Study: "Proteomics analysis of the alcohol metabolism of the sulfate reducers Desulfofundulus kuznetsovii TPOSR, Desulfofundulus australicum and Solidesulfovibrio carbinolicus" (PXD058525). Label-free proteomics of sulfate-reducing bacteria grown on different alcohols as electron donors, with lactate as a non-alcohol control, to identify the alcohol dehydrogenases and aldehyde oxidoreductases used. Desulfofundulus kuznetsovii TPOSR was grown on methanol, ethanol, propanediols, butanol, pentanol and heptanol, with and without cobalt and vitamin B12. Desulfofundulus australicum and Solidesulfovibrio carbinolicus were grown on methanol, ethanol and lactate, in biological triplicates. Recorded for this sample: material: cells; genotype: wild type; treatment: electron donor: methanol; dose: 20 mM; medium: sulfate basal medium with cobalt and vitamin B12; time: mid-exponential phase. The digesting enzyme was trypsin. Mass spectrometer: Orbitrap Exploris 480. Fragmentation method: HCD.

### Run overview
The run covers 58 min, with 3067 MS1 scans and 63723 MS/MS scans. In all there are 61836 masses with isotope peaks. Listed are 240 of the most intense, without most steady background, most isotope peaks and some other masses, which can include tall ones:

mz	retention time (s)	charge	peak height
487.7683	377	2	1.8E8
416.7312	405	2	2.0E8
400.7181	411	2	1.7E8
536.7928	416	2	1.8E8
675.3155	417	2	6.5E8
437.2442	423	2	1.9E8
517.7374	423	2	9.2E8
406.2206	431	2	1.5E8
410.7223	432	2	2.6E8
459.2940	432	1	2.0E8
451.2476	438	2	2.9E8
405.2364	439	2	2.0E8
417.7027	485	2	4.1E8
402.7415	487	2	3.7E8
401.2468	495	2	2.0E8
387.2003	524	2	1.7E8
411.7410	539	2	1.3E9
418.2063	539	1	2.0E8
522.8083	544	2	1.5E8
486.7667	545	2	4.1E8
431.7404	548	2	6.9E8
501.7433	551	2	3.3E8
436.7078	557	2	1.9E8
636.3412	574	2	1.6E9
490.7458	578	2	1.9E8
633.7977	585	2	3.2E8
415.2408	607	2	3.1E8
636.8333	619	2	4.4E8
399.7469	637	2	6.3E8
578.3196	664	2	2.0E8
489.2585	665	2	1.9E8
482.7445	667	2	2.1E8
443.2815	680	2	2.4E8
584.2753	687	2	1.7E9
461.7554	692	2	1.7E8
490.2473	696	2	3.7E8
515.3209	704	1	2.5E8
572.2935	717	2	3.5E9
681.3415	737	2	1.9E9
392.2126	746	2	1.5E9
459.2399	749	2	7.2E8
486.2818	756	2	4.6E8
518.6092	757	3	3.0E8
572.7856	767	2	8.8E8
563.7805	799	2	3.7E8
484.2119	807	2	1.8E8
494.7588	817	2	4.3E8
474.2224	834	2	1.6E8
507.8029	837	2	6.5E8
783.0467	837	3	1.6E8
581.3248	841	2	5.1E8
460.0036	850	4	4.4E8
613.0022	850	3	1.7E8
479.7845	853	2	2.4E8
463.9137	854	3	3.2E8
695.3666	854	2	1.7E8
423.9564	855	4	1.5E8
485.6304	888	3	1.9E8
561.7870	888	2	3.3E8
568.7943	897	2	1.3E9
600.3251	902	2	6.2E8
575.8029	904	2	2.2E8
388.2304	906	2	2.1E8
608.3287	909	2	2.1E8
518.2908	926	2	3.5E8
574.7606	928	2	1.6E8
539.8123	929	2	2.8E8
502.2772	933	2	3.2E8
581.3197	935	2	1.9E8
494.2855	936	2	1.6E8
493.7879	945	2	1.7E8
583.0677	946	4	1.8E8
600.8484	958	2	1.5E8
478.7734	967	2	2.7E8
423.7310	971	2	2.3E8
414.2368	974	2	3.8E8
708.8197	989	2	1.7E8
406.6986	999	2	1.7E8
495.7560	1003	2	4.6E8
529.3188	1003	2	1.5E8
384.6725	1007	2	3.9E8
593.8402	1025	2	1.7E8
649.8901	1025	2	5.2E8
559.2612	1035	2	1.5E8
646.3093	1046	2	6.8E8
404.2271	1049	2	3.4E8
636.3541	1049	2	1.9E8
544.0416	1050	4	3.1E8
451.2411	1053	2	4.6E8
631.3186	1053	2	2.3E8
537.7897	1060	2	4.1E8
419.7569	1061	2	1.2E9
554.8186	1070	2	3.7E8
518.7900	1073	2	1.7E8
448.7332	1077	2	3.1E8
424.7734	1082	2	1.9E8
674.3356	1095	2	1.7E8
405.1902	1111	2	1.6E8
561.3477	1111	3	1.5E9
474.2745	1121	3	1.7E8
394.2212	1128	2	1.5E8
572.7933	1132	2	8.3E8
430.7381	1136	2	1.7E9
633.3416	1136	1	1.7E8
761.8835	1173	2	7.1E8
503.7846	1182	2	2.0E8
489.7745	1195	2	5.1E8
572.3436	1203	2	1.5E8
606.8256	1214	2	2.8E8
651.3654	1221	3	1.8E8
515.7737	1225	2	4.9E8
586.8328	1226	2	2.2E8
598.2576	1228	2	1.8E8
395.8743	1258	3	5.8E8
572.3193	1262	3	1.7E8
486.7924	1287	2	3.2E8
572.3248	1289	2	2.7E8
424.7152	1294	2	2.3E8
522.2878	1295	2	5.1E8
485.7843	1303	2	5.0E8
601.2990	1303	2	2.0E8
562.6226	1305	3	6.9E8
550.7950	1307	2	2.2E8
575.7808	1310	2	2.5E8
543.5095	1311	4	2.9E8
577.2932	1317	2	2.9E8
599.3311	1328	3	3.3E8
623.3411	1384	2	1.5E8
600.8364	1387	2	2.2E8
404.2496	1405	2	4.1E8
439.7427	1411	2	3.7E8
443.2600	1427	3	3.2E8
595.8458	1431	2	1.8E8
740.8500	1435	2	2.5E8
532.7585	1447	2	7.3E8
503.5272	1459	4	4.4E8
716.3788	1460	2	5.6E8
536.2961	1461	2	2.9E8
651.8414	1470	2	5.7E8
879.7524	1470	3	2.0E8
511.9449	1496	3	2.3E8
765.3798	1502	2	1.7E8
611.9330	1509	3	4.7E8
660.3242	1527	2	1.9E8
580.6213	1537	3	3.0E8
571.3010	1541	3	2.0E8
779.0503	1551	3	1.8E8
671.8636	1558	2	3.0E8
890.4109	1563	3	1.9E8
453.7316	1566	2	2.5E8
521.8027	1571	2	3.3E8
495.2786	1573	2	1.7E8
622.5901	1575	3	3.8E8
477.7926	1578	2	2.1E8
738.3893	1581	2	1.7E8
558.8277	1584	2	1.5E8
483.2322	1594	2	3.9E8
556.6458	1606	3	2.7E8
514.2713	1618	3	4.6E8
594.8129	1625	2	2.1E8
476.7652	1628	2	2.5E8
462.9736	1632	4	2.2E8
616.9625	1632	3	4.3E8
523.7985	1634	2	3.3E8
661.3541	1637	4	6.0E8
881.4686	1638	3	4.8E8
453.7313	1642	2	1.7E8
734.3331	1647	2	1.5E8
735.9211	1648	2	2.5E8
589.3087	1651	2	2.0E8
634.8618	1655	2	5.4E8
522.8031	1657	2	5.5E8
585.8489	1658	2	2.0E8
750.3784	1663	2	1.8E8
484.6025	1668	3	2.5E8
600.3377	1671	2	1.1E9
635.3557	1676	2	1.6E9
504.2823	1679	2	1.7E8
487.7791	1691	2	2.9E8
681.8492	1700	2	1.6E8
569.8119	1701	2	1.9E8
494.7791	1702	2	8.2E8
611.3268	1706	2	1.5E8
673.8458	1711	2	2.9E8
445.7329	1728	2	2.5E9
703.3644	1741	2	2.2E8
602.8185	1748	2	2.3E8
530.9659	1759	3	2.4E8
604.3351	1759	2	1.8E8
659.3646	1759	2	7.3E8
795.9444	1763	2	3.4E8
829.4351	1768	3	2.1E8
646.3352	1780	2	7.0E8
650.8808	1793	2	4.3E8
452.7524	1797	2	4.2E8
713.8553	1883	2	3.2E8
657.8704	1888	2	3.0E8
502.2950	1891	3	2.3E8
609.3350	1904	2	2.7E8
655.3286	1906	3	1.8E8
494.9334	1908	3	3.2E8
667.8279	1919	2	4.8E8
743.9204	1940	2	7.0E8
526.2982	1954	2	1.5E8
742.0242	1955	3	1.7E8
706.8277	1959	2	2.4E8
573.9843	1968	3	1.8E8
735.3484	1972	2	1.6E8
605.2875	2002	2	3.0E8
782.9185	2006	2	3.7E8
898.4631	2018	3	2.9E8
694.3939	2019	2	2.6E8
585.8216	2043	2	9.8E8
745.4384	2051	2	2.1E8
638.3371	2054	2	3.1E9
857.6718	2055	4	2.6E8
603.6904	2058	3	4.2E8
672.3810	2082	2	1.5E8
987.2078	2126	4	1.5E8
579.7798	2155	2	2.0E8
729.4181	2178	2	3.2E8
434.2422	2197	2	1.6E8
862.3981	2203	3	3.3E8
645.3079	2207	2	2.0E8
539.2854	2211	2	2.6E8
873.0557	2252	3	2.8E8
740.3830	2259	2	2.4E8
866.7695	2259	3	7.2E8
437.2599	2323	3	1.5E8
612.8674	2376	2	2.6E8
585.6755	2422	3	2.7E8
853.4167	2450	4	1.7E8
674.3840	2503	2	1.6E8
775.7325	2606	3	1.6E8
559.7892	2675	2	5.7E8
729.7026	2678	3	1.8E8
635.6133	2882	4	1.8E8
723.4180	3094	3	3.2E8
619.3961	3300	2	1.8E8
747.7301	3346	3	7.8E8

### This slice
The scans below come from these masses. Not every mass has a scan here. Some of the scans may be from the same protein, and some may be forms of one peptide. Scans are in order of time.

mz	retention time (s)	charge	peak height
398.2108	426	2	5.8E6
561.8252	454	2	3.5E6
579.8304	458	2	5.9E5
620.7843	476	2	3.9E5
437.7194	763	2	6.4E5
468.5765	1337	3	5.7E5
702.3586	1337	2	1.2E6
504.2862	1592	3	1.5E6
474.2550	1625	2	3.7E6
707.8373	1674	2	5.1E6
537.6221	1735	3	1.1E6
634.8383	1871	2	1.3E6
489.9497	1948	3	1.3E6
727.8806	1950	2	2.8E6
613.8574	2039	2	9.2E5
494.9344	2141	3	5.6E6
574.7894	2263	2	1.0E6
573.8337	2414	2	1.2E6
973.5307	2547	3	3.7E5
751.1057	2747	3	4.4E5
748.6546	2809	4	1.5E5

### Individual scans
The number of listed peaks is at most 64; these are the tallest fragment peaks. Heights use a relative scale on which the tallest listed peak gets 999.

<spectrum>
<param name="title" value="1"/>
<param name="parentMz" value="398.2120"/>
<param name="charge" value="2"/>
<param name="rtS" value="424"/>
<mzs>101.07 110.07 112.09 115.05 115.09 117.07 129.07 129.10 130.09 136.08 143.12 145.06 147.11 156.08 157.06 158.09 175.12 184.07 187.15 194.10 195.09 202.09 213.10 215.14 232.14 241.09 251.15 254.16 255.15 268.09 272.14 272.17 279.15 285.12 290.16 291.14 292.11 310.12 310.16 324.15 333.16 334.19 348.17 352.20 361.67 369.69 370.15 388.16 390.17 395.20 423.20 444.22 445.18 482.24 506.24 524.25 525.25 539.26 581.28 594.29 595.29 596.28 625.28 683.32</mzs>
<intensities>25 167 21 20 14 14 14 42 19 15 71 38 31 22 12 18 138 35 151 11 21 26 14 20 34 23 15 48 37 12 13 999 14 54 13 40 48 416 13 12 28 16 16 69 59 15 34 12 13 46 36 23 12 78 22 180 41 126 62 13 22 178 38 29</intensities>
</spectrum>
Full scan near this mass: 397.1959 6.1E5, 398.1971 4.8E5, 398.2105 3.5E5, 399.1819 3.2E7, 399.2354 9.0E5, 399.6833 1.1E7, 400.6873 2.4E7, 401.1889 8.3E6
Likeliest peptide: TLHGDPR, probable, 85%
From: DUF2092 domain-containing protein (C3Y92_16470, A0A4P6I458, Solidesulfovibrio carbinolicus)
Fragment annotation: 175.12 (y1), 272.17 (y2), 444.22 (y4), 581.28 (y5), 291.14 (y5++), 215.14 (b2), 352.20 (b3), 524.25 (b5), 158.09 (y1-NH3), 254.16 (y2-H2O), 255.15 (y2-NH3), 334.19 (b3-H2O), 506.24 (b5-H2O), 187.15 (a2), 195.09 (internal HG), 251.15 (internal LH), 310.12 (internal HGD), 423.20 (internal LHGD), 110.07 (immonium H), 112.09 (immonium R-NH3)
Probably co-isolated: GGSGGSYGR (2+), giving 115.05 (b2), 202.09 (b3), 232.14 (y2), 482.24 (y4), 539.26 (y5), 596.28 (y6), 683.32 (y7)

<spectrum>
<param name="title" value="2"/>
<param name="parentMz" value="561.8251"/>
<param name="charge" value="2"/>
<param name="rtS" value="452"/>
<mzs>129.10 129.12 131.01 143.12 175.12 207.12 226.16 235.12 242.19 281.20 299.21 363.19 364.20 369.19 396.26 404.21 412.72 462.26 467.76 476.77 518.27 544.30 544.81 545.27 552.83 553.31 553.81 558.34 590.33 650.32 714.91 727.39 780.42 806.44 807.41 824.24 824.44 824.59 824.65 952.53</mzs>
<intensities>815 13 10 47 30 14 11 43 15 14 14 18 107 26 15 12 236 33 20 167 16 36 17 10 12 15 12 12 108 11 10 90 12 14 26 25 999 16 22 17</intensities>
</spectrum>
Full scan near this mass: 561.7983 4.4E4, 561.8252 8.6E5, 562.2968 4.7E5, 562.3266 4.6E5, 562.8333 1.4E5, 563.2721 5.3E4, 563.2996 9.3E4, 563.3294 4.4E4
Likeliest peptide: GLKPHQVTSR, secure, 99%
From: High-affinity branched-chain amino acid ABC transporter ATP-binding protein LivG (livG, A0A4P6HN27, Solidesulfovibrio carbinolicus)
Fragment annotation: 175.12 (y1), 590.33 (y5), 727.39 (y6), 364.20 (y6++), 824.44 (y7), 412.72 (y7++), 952.53 (y8), 476.77 (y8++), 299.21 (b3), 396.26 (b4), 806.44 (y7-H2O), 807.41 (y7-NH3), 404.21 (y7-NH3++), 467.76 (y8-H2O++), 281.20 (b3-H2O), 143.12 (a2), 552.83 (precursor-H2O++), 553.31 (precursor-NH3++), 207.12 (internal PH-CO), 226.16 (internal KP), 235.12 (internal PH), 242.19 (internal LK)

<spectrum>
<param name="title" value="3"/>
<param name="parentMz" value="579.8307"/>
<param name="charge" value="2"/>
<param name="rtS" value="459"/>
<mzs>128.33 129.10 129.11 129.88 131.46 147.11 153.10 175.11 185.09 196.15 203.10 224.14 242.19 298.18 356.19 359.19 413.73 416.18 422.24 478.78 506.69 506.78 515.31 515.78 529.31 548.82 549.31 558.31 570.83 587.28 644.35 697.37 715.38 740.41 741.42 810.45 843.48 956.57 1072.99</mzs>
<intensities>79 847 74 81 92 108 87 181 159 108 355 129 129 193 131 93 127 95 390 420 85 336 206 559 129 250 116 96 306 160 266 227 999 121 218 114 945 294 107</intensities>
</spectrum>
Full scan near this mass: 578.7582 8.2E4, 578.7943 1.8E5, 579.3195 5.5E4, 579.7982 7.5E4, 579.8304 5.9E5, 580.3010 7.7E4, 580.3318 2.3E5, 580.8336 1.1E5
Likeliest peptide: TTIKAERPDK, secure, 99%
From: DUF2092 domain-containing protein (C3Y92_16470, A0A4P6I458, Solidesulfovibrio carbinolicus)
Fragment annotation: 147.11 (y1), 359.19 (y3), 515.31 (y4), 644.35 (y5), 715.38 (y6), 843.48 (y7), 422.24 (y7++), 956.57 (y8), 478.78 (y8++), 529.31 (y9++), 203.10 (b2), 506.78 (b9++), 129.10 (y1-H2O), 697.37 (y6-H2O), 413.73 (y7-NH3++), 185.09 (b2-H2O), 298.18 (b3-H2O), 175.11 (a2), 570.83 (precursor-H2O++), 242.19 (internal IK)

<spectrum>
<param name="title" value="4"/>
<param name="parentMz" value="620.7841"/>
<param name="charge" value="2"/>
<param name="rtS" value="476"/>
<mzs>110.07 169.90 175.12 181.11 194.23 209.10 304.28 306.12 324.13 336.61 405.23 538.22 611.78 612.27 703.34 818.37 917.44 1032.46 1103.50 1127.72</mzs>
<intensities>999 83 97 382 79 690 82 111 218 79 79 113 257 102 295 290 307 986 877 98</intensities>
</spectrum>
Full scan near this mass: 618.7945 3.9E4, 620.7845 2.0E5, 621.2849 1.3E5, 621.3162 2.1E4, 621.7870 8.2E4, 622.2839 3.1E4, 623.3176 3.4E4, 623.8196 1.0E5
Likeliest peptide: HADVDEQEAAR, secure, 99%
From: asparagine synthase (glutamine-hydrolyzing) (asnB, A0A4P6I624, Solidesulfovibrio carbinolicus)
Fragment annotation: 175.12 (y1), 703.34 (y6), 818.37 (y7), 917.44 (y8), 1032.46 (y9), 1103.50 (y10), 209.10 (b2), 324.13 (b3), 538.22 (b5), 306.12 (b3-H2O), 181.11 (a2), 611.78 (precursor-H2O++), 612.27 (precursor-NH3++), 110.07 (immonium H)

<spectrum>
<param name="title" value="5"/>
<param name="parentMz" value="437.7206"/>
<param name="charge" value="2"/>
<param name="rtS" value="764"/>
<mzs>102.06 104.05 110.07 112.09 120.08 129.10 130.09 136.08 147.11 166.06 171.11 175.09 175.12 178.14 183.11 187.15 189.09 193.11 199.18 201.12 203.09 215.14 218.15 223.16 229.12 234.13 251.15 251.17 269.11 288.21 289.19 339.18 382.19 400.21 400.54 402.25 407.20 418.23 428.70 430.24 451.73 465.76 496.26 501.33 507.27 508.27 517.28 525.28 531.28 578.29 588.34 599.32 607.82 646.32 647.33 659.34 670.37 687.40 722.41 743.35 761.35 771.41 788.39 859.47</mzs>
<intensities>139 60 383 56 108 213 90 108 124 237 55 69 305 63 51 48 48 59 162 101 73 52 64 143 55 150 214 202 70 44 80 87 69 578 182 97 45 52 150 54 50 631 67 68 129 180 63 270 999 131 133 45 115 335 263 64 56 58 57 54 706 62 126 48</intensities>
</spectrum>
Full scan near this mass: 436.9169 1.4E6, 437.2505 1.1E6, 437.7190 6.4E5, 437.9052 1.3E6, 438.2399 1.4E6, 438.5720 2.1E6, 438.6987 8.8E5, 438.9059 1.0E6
Likeliest peptide: IDEDNIR, secure, 99%
From: Uncharacterized protein (C3Y92_09770, A0A4P6HKM9, Solidesulfovibrio carbinolicus)
Fragment annotation: 175.12 (y1), 288.21 (y2), 402.25 (y3), 517.28 (y4), 646.32 (y5), 761.35 (y6), 229.12 (b2), 201.12 (a2), 102.06 (immonium E), 112.09 (immonium R-NH3)

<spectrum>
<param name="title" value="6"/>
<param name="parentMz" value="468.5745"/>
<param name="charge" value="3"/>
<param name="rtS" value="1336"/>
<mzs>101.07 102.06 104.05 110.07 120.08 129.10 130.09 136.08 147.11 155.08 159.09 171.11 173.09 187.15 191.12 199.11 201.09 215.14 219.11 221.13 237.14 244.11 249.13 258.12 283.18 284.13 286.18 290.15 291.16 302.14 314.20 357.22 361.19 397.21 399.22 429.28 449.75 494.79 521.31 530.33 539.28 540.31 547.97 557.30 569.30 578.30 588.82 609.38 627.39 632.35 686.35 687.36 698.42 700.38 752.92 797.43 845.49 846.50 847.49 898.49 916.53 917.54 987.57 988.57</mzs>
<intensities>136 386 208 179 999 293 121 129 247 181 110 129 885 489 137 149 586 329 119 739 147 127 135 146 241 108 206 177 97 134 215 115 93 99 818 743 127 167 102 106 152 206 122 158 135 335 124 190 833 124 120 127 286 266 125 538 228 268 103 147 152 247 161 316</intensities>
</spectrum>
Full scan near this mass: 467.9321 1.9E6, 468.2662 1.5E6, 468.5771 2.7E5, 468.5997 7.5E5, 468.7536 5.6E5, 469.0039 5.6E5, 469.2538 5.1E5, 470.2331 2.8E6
Likeliest peptide: TFAWTPPKDANR, probable, 90%
From: DUF2092 domain-containing protein (C3Y92_16470, A0A4P6I458, Solidesulfovibrio carbinolicus)
Fragment annotation: 700.38 (y6), 797.43 (y7), 399.22 (y7++), 898.49 (y8), 449.75 (y8++), 578.30 (y10++), 249.13 (b2), 569.30 (y10-H2O++), 221.13 (a2), 120.08 (immonium F), 159.09 (immonium W)
Probably co-isolated: AETLAAFAPTPGKK (3+), giving 147.11 (y1), 201.09 (b2), 302.14 (b3), 429.28 (y4), 557.30 (b6), 627.39 (y6), 698.42 (y7), 916.53 (y9), 987.57 (y10)

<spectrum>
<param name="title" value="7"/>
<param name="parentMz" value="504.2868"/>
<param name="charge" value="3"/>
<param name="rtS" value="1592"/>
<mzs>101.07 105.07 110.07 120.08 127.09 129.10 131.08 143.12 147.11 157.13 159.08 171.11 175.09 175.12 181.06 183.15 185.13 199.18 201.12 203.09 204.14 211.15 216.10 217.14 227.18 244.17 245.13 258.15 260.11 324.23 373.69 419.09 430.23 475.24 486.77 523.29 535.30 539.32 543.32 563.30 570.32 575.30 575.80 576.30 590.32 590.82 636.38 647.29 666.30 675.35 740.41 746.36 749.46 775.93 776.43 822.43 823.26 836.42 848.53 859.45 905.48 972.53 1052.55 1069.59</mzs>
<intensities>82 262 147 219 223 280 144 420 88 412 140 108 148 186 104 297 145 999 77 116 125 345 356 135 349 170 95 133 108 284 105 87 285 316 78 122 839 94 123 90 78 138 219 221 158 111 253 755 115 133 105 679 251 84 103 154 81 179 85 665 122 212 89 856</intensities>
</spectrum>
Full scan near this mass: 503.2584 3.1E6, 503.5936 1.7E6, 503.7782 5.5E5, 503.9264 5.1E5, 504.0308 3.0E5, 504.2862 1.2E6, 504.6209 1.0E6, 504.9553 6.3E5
Likeliest peptide: LLSQPLLVGDHYR, secure, 99%
From: Uncharacterized protein (C3Y92_09770, A0A4P6HKM9, Solidesulfovibrio carbinolicus)
Fragment annotation: 175.12 (y1), 475.24 (y3), 647.29 (y5), 746.36 (y6), 373.69 (y6++), 859.45 (y7), 430.23 (y7++), 972.53 (y8), 486.77 (y8++), 1069.59 (y9), 535.30 (y9++), 227.18 (b2), 539.32 (b5), 1052.55 (y9-NH3), 590.32 (y10-H2O++), 590.82 (y10-NH3++), 199.18 (a2), 183.15 (internal PL-CO), 201.12 (internal LS), 211.15 (internal PL), 216.10 (internal SQ), 324.23 (internal PLL), 101.07 (immonium Q), 110.07 (immonium H)
Probably co-isolated: SAVIITAGFK (2+), giving 147.11 (y1), 159.08 (b2), 258.15 (b3), 523.29 (y5), 636.38 (y6), 749.46 (y7), 848.53 (y8)

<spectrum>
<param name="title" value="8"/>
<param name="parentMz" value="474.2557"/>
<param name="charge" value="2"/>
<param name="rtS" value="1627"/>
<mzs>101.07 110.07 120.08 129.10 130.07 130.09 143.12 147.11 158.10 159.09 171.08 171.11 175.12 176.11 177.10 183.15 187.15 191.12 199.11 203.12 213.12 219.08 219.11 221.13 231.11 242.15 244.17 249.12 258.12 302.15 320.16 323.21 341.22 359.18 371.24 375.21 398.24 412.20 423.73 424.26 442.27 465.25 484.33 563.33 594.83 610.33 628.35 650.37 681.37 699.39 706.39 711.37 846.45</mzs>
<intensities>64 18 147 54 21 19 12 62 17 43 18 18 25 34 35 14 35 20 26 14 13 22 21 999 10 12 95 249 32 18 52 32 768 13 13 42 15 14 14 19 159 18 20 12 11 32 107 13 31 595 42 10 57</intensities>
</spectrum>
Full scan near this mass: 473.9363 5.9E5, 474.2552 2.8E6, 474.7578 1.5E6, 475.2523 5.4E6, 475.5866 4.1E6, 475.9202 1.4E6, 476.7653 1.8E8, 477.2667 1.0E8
Likeliest peptide: TFAWTPPK, secure, 99%
From: DUF2092 domain-containing protein (C3Y92_16470, A0A4P6I458, Solidesulfovibrio carbinolicus)
Fragment annotation: 147.11 (y1), 244.17 (y2), 341.22 (y3), 442.27 (y4), 628.35 (y5), 699.39 (y6), 846.45 (y7), 423.73 (y7++), 249.12 (b2), 320.16 (b3), 129.10 (y1-H2O), 130.09 (y1-NH3), 323.21 (y3-H2O), 424.26 (y4-H2O), 213.12 (y4-NH3++), 610.33 (y5-H2O), 681.37 (y6-H2O), 231.11 (b2-H2O), 302.15 (b3-H2O), 221.13 (a2), 465.25 (precursor-H2O++), 171.11 (internal TP-CO), 191.12 (internal FA-CO), 199.11 (internal TP), 219.11 (internal FA), 258.12 (internal AW), 359.18 (internal AWT), 120.08 (immonium F), 159.09 (immonium W)

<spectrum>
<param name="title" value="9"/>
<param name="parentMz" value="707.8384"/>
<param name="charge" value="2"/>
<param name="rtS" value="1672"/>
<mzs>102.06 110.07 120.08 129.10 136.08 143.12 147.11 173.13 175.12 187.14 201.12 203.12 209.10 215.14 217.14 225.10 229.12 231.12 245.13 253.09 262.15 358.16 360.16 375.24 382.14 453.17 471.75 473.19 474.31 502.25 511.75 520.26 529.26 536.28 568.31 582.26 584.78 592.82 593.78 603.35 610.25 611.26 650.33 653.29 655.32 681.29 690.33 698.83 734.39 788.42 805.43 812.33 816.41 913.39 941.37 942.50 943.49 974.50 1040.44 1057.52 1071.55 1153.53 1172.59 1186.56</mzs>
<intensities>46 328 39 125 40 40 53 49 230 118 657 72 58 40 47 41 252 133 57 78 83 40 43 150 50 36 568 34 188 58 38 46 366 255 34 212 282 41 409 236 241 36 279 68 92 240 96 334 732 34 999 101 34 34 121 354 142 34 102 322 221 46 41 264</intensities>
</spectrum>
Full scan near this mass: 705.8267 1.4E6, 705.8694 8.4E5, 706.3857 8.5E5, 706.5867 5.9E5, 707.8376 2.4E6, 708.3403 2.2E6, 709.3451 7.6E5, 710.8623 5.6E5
Likeliest peptide: DIEDHAMEVLSR, secure, 99%
From: High-affinity branched-chain amino acid ABC transporter ATP-binding protein LivG (livG, A0A4P6HN27, Solidesulfovibrio carbinolicus)
Fragment annotation: 175.12 (y1), 262.15 (y2), 375.24 (y3), 474.31 (y4), 603.35 (y5), 734.39 (y6), 805.43 (y7), 942.50 (y8), 471.75 (y8++), 1057.52 (y9), 529.26 (y9++), 1186.56 (y10), 593.78 (y10++), 650.33 (y11++), 229.12 (b2), 358.16 (b3), 473.19 (b4), 610.25 (b5), 681.29 (b6), 812.33 (b7), 941.37 (b8), 1040.44 (b9), 1153.53 (b10), 245.13 (y2-NH3), 520.26 (y9-H2O++), 584.78 (y10-H2O++), 201.12 (a2), 582.26 (a5), 653.29 (a6), 698.83 (precursor-H2O++), 209.10 (internal HA), 225.10 (internal DH-CO), 253.09 (internal DH), 360.16 (internal MEV), 382.14 (internal EDH), 453.17 (internal EDHA), 102.06 (immonium E), 110.07 (immonium H)

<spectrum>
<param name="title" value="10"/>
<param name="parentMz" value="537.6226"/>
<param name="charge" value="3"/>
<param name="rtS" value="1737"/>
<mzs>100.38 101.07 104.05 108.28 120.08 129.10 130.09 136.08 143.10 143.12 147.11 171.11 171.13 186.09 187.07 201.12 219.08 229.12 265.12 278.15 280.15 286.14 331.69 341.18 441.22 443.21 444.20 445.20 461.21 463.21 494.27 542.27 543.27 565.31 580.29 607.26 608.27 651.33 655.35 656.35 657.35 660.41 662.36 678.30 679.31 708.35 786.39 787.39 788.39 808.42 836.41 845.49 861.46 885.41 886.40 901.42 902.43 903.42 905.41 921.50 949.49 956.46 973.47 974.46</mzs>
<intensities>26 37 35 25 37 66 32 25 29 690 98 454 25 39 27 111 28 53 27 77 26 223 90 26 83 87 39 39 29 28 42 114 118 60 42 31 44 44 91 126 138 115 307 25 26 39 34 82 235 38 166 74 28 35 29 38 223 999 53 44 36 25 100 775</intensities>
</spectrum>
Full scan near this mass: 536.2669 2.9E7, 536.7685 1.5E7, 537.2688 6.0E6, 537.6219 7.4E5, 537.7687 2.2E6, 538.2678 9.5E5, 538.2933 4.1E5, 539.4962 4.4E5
Likeliest peptide: RFFEAGQLPAYVGR, probable, 90%
From: Ribosome maturation factor RimP (rimP, A0A4P6HIA5, Solidesulfovibrio carbinolicus)
Fragment annotation: 494.27 (y4), 565.31 (y5), 662.36 (y6), 331.69 (y6++), 580.29 (b4), 651.33 (b5), 708.35 (b6), 836.41 (b7), 949.49 (b8), 808.42 (a7), 921.50 (a8), 101.07 (immonium Q), 120.08 (immonium F), 136.08 (immonium Y)
Probably co-isolated: VADMLTYMK (2+), giving 147.11 (y1), 171.11 (b2), 278.15 (y2), 286.14 (b3), 441.22 (y3), 542.27 (y4), 655.35 (y5), 786.39 (y6), 901.42 (y7)

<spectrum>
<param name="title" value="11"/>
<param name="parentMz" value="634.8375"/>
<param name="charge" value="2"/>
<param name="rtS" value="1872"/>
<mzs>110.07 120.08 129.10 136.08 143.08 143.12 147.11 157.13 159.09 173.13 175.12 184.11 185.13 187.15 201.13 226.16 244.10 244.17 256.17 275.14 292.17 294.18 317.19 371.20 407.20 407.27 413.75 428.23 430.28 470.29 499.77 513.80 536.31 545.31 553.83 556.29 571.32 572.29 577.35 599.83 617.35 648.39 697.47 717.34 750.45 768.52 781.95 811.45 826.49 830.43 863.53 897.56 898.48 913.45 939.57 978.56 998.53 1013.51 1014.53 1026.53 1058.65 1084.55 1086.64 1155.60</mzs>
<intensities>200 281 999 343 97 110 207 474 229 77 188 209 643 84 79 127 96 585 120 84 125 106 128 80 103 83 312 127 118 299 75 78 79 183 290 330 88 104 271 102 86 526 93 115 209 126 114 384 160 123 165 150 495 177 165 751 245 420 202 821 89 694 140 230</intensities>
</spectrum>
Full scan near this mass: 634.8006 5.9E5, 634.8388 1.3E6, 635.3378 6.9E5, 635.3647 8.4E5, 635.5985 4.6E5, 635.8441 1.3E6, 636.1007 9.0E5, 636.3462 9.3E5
Likeliest peptide: LAADSYAFLAAR, secure, 99%
From: asparagine synthase (glutamine-hydrolyzing) (asnB, A0A4P6I624, Solidesulfovibrio carbinolicus)
Fragment annotation: 175.12 (y1), 317.19 (y3), 430.28 (y4), 577.35 (y5), 648.39 (y6), 811.45 (y7), 898.48 (y8), 1013.51 (y9), 1084.55 (y10), 185.13 (b2), 256.17 (b3), 371.20 (b4), 157.13 (a2), 120.08 (immonium F), 136.08 (immonium Y)

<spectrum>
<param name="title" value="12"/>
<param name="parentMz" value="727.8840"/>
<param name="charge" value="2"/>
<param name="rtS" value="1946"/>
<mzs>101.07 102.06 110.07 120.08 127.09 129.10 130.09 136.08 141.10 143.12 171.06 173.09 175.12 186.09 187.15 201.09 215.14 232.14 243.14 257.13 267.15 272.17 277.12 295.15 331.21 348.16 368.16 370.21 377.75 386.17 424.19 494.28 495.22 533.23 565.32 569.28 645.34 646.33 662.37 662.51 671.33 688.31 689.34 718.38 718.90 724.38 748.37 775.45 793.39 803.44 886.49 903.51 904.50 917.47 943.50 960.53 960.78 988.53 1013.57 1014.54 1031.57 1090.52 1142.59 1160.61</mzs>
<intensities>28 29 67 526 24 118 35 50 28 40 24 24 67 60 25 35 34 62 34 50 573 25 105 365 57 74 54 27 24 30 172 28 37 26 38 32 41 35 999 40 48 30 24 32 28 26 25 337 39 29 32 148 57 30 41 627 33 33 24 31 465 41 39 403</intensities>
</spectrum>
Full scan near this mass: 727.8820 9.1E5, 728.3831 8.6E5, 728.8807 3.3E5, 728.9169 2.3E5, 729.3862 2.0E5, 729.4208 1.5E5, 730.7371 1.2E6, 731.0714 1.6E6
Relative to scan 10, the neutral mass is about 156.09 Da lighter. Shared peaks include scan 10's y4, y5 and y6. Shifted by that mass: scan 10's b4 to 424.19 (b3 here), b8 to 793.39 (b7 here).
Likeliest peptide: FFEAGQLPAYVGR, secure, 99%
From: Ribosome maturation factor RimP (rimP, A0A4P6HIA5, Solidesulfovibrio carbinolicus)
Fragment annotation: 175.12 (y1), 232.14 (y2), 331.21 (y3), 494.28 (y4), 565.32 (y5), 662.37 (y6), 775.45 (y7), 903.51 (y8), 960.53 (y9), 1031.57 (y10), 1160.61 (y11), 295.15 (b2), 424.19 (b3), 495.22 (b4), 793.39 (b7), 645.34 (y6-NH3), 886.49 (y8-NH3), 943.50 (y9-NH3), 1014.54 (y10-NH3), 1142.59 (y11-H2O), 267.15 (a2), 173.09 (internal EA-CO), 186.09 (internal GQ), 201.09 (internal EA), 257.13 (internal AGQ), 277.12 (internal FE), 348.16 (internal FEA), 370.21 (internal AGQL), 386.17 (internal EAGQ), 101.07 (immonium Q), 102.06 (immonium E), 120.08 (immonium F), 136.08 (immonium Y)

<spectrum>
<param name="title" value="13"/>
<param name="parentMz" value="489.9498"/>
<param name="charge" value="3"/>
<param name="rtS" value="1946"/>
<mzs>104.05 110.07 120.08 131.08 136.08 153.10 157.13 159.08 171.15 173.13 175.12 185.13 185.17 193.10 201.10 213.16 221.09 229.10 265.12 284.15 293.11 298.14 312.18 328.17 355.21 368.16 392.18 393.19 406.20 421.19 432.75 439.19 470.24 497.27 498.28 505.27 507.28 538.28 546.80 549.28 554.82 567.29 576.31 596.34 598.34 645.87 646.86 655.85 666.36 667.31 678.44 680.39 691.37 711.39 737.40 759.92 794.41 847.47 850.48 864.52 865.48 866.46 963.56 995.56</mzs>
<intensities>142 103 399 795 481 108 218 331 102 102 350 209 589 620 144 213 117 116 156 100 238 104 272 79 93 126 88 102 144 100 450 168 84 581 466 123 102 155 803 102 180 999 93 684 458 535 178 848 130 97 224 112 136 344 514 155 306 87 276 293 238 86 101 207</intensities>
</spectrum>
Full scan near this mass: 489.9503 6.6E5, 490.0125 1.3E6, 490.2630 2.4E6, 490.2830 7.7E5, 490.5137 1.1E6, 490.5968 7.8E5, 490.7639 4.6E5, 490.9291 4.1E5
Likeliest peptide: LVEYLLGLPDAHK, secure, 99%
From: asparagine synthase (glutamine-hydrolyzing) (asnB, A0A4P6I624, Solidesulfovibrio carbinolicus)
Fragment annotation: 355.21 (y3), 470.24 (y4), 567.29 (y5), 284.15 (y5++), 737.40 (y7), 850.48 (y8), 963.56 (y9), 213.16 (b2), 505.27 (b4), 549.28 (y5-H2O), 185.17 (a2), 392.18 (internal VEY), 406.20 (internal EYL), 421.19 (internal PDAH), 110.07 (immonium H), 136.08 (immonium Y)

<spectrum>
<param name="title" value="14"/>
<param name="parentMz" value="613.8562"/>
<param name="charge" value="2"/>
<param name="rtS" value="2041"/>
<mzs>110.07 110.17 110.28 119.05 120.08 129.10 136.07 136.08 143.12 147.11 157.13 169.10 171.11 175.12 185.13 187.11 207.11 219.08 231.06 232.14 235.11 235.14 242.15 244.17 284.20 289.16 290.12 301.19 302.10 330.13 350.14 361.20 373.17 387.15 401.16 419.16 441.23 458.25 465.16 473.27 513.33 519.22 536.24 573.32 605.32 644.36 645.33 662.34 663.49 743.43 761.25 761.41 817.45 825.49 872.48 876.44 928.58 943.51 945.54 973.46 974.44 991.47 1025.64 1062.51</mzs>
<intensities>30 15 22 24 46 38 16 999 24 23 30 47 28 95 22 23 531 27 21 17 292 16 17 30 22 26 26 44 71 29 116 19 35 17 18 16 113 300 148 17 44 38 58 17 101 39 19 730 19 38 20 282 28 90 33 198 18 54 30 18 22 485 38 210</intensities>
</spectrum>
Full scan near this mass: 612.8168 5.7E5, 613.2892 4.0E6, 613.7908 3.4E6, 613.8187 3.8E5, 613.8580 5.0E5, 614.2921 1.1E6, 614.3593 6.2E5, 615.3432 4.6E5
Likeliest peptide: LGLAEVASELPK, probable, 90%
From: High-affinity branched-chain amino acid ABC transporter ATP-binding protein LivG (livG, A0A4P6HN27, Solidesulfovibrio carbinolicus)
Fragment annotation: 147.11 (y1), 244.17 (y2), 573.32 (y5), 644.36 (y6), 743.43 (y7), 872.48 (y8), 943.51 (y9), 171.11 (b2), 284.20 (b3), 129.10 (y1-H2O), 143.12 (a2)
Probably co-isolated: YADDVGFPWR (2+), giving 175.12 (y1), 235.11 (b2), 350.14 (b3), 361.20 (y2), 458.25 (y3), 465.16 (b4), 605.32 (y4), 662.34 (y5), 761.41 (y6), 876.44 (y7), 991.47 (y8), 1062.51 (y9)

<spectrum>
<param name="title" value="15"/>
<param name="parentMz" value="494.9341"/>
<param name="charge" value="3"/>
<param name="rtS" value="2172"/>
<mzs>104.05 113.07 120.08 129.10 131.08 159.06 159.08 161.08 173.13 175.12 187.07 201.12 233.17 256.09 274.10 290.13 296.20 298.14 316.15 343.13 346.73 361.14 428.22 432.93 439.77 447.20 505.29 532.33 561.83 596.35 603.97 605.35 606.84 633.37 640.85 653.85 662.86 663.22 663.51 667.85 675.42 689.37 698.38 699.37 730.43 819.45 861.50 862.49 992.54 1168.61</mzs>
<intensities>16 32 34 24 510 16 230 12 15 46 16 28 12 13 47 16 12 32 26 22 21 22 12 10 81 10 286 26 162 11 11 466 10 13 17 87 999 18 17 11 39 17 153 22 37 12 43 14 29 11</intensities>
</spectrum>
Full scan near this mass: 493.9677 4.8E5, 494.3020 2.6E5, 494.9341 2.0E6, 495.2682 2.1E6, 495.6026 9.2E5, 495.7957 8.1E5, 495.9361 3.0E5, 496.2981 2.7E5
Likeliest peptide: no reliable match

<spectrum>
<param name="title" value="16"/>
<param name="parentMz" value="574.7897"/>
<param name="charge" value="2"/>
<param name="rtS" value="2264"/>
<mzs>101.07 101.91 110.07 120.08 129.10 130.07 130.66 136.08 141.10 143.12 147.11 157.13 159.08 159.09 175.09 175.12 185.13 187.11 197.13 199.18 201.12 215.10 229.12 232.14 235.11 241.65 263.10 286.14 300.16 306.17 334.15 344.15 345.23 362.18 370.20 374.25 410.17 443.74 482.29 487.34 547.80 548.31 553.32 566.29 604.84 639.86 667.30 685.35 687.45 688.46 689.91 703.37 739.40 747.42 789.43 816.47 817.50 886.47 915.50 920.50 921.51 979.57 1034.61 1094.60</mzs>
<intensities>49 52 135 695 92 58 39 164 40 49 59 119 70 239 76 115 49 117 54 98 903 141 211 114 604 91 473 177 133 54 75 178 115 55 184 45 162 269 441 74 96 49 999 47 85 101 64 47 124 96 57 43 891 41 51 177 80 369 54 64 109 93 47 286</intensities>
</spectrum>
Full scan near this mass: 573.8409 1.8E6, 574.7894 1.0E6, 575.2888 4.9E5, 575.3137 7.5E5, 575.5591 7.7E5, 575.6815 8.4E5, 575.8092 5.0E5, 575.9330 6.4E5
Likeliest peptide: DFFWAHLGR, secure, 99%
From: asparagine synthase (glutamine-hydrolyzing) (asnB, A0A4P6I624, Solidesulfovibrio carbinolicus)
Fragment annotation: 175.12 (y1), 232.14 (y2), 345.23 (y3), 482.29 (y4), 241.65 (y4++), 553.32 (y5), 739.40 (y6), 370.20 (y6++), 886.47 (y7), 443.74 (y7++), 263.10 (b2), 410.17 (b3), 667.30 (b5), 235.11 (a2), 110.07 (immonium H), 120.08 (immonium F), 159.09 (immonium W)
Probably co-isolated: DLDVAIDYESLIARK (3+), giving 147.11 (y1), 229.12 (b2), 344.15 (b3), 374.25 (y3), 487.34 (y4), 687.45 (y6), 979.57 (y8), 1094.60 (y9)

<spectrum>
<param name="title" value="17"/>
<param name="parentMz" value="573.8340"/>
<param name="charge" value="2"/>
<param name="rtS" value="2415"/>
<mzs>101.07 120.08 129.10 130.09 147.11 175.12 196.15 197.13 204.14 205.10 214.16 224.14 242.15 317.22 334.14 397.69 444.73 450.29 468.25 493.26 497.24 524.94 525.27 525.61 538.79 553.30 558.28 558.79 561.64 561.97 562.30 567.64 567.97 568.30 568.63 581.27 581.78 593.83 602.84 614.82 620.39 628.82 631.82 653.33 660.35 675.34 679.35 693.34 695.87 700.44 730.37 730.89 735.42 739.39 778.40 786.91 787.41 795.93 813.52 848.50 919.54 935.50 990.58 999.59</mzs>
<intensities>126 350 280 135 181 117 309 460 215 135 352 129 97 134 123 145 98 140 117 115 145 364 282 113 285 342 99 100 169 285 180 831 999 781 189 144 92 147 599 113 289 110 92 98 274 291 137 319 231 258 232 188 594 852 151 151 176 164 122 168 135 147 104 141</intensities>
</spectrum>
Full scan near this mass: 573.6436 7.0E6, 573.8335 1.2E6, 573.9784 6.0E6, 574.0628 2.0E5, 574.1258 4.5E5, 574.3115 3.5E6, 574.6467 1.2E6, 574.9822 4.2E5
Likeliest peptide: FGELGLELLR, probable, 90%
From: asparagine synthase (glutamine-hydrolyzing) (asnB, A0A4P6I624, Solidesulfovibrio carbinolicus)
Fragment annotation: 175.12 (y1), 700.44 (y6), 813.52 (y7), 999.59 (y9), 205.10 (b2), 334.14 (b3), 120.08 (immonium F)
Probably co-isolated: FPNEAGLAAIDGLFKR (3+), giving 620.39 (y5), 735.42 (y6), 848.50 (y7), 919.54 (y8), 990.58 (y9)

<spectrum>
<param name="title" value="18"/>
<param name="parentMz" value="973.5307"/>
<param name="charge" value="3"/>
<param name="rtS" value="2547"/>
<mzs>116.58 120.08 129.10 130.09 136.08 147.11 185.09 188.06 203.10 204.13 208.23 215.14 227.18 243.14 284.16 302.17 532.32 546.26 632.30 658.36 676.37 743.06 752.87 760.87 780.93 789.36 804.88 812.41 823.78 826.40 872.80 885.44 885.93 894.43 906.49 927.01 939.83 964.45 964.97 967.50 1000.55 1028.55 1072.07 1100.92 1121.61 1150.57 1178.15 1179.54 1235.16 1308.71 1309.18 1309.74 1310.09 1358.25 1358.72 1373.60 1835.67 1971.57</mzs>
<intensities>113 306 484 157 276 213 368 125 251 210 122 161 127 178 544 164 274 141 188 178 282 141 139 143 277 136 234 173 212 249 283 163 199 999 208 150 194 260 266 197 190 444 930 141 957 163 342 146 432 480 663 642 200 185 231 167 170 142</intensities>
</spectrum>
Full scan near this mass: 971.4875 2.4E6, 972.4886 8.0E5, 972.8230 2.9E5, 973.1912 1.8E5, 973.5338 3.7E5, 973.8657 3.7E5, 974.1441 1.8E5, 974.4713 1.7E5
Likeliest peptide: TTVFNLVSGFYKPTRGEIIFDGQSIK picked at isotope +1, probable, 90%
From: High-affinity branched-chain amino acid ABC transporter ATP-binding protein LivG (livG, A0A4P6HN27, Solidesulfovibrio carbinolicus)
Fragment annotation: 147.11 (y1), 532.32 (y5), 780.93 (y14++), 1028.55 (y18++), 1072.07 (y19++), 1121.61 (y20++), 1178.15 (y21++), 1235.16 (y22++), 1308.71 (y23++), 1358.25 (y24++), 203.10 (b2), 302.17 (b3), 676.37 (b6), 129.10 (y1-H2O), 130.09 (y1-NH3), 185.09 (b2-H2O), 284.16 (b3-H2O), 546.26 (b5-NH3), 658.36 (b6-H2O), 227.18 (internal II), 120.08 (immonium F), 136.08 (immonium Y)

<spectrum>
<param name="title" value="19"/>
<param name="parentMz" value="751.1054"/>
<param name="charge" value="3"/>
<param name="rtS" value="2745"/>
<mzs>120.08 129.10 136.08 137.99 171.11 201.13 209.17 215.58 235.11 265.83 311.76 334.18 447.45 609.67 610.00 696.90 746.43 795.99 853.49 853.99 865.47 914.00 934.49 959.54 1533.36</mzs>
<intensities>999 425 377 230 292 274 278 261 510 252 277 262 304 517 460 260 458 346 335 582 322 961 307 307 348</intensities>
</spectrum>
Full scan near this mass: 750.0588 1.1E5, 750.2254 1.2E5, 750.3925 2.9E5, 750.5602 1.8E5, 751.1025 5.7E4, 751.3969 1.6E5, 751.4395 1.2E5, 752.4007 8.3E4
Likeliest peptide: AYVVLDVPPRLEQALGQALAK, uncertain, 60%
From: DUF2092 domain-containing protein (C3Y92_16470, A0A4P6I458, Solidesulfovibrio carbinolicus), if the peptide is right
Fragment annotation: 746.43 (y14++), 853.49 (y16++), 959.54 (y18++), 235.11 (b2), 334.18 (b3), 129.10 (y1-H2O), 201.13 (y2-NH3), 136.08 (immonium Y), 853.99 (y16++ isotope)

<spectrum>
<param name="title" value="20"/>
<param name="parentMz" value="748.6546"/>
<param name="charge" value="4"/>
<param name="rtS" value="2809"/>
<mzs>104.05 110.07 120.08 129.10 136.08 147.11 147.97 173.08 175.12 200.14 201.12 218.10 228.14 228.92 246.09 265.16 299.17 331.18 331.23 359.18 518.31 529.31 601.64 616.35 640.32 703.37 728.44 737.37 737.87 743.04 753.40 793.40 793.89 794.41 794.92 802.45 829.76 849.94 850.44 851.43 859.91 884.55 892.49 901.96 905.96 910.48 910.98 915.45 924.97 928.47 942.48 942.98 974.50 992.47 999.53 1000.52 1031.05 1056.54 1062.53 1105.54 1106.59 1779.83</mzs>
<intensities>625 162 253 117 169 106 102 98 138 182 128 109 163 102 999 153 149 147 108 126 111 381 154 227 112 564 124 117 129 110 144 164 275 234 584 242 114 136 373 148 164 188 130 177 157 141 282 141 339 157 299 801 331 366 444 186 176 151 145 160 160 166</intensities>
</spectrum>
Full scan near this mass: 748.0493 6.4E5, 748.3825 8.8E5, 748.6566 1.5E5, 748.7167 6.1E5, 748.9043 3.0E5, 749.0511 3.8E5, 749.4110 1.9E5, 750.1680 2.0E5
Likeliest peptide: HLGALLEVDEIFHNPYVLEVSSPGLSR, probable, 90%
From: Ribosome maturation factor RimP (rimP, A0A4P6HIA5, Solidesulfovibrio carbinolicus)
Fragment annotation: 175.12 (y1), 529.31 (y5), 265.16 (y5++), 616.35 (y6), 703.37 (y7), 802.45 (y8), 753.40 (y20+++), 794.92 (b14++), 924.97 (b16++), 974.50 (b17++), 1031.05 (b18++), 110.07 (immonium H), 120.08 (immonium F), 136.08 (immonium Y)

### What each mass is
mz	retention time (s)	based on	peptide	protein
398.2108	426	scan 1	TLHGDPR	DUF2092 domain-containing protein (A0A4P6I458)
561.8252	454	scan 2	GLKPHQVTSR	livG
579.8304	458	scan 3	TTIKAERPDK	DUF2092 domain-containing protein (A0A4P6I458)
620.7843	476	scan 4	HADVDEQEAAR	asnB
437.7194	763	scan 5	IDEDNIR	Uncharacterized protein (A0A4P6HKM9)
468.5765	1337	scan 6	TFAWTPPKDANR	DUF2092 domain-containing protein (A0A4P6I458)
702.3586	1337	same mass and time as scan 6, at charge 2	TFAWTPPKDANR	DUF2092 domain-containing protein (A0A4P6I458)
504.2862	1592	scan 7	LLSQPLLVGDHYR	Uncharacterized protein (A0A4P6HKM9)
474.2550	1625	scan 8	TFAWTPPK	DUF2092 domain-containing protein (A0A4P6I458)
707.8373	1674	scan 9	DIEDHAMEVLSR	livG
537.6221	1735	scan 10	RFFEAGQLPAYVGR	rimP
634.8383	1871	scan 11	LAADSYAFLAAR	asnB
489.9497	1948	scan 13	LVEYLLGLPDAHK	asnB
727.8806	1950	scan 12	FFEAGQLPAYVGR	rimP
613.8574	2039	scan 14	LGLAEVASELPK	livG
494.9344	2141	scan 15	unassigned	-
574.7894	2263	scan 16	DFFWAHLGR	asnB
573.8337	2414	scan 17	FGELGLELLR	asnB
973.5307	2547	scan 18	TTVFNLVSGFYKPTRGEIIFDGQSIK picked at isotope +1	livG
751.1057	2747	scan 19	AYVVLDVPPRLEQALGQALAK (uncertain)	DUF2092 domain-containing protein (A0A4P6I458), if the peptide is right
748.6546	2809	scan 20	HLGALLEVDEIFHNPYVLEVSSPGLSR	rimP

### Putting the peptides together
- Scans 1, 3, 6 and 8: 4 peptides of DUF2092 domain-containing protein (C3Y92_16470, A0A4P6I458, Solidesulfovibrio carbinolicus). These scans cover residues 75-84, 206-212 and 230-241 of its 255 residues. Scan 19 may belong here too.
- Scans 2, 9, 14 and 18: 4 peptides of High-affinity branched-chain amino acid ABC transporter ATP-binding protein LivG (livG, A0A4P6HN27, Solidesulfovibrio carbinolicus). These scans cover residues 43-78 and 127-150 of its 255 residues.
- Scans 4, 11, 13, 16 and 17: 5 peptides of asparagine synthase (glutamine-hydrolyzing) (asnB, A0A4P6I624, Solidesulfovibrio carbinolicus). These scans cover residues 232-242, 396-405, 443-451, 503-515 and 562-573 of its 613 residues.
- Scans 5 and 7: 2 peptides of Uncharacterized protein (C3Y92_09770, A0A4P6HKM9, Solidesulfovibrio carbinolicus). These scans cover residues 81-93 and 111-117 of its 245 residues.
- Scans 10, 12 and 20: 3 peptides of Ribosome maturation factor RimP (rimP, A0A4P6HIA5, Solidesulfovibrio carbinolicus). These scans cover residues 70-110 of its 189 residues.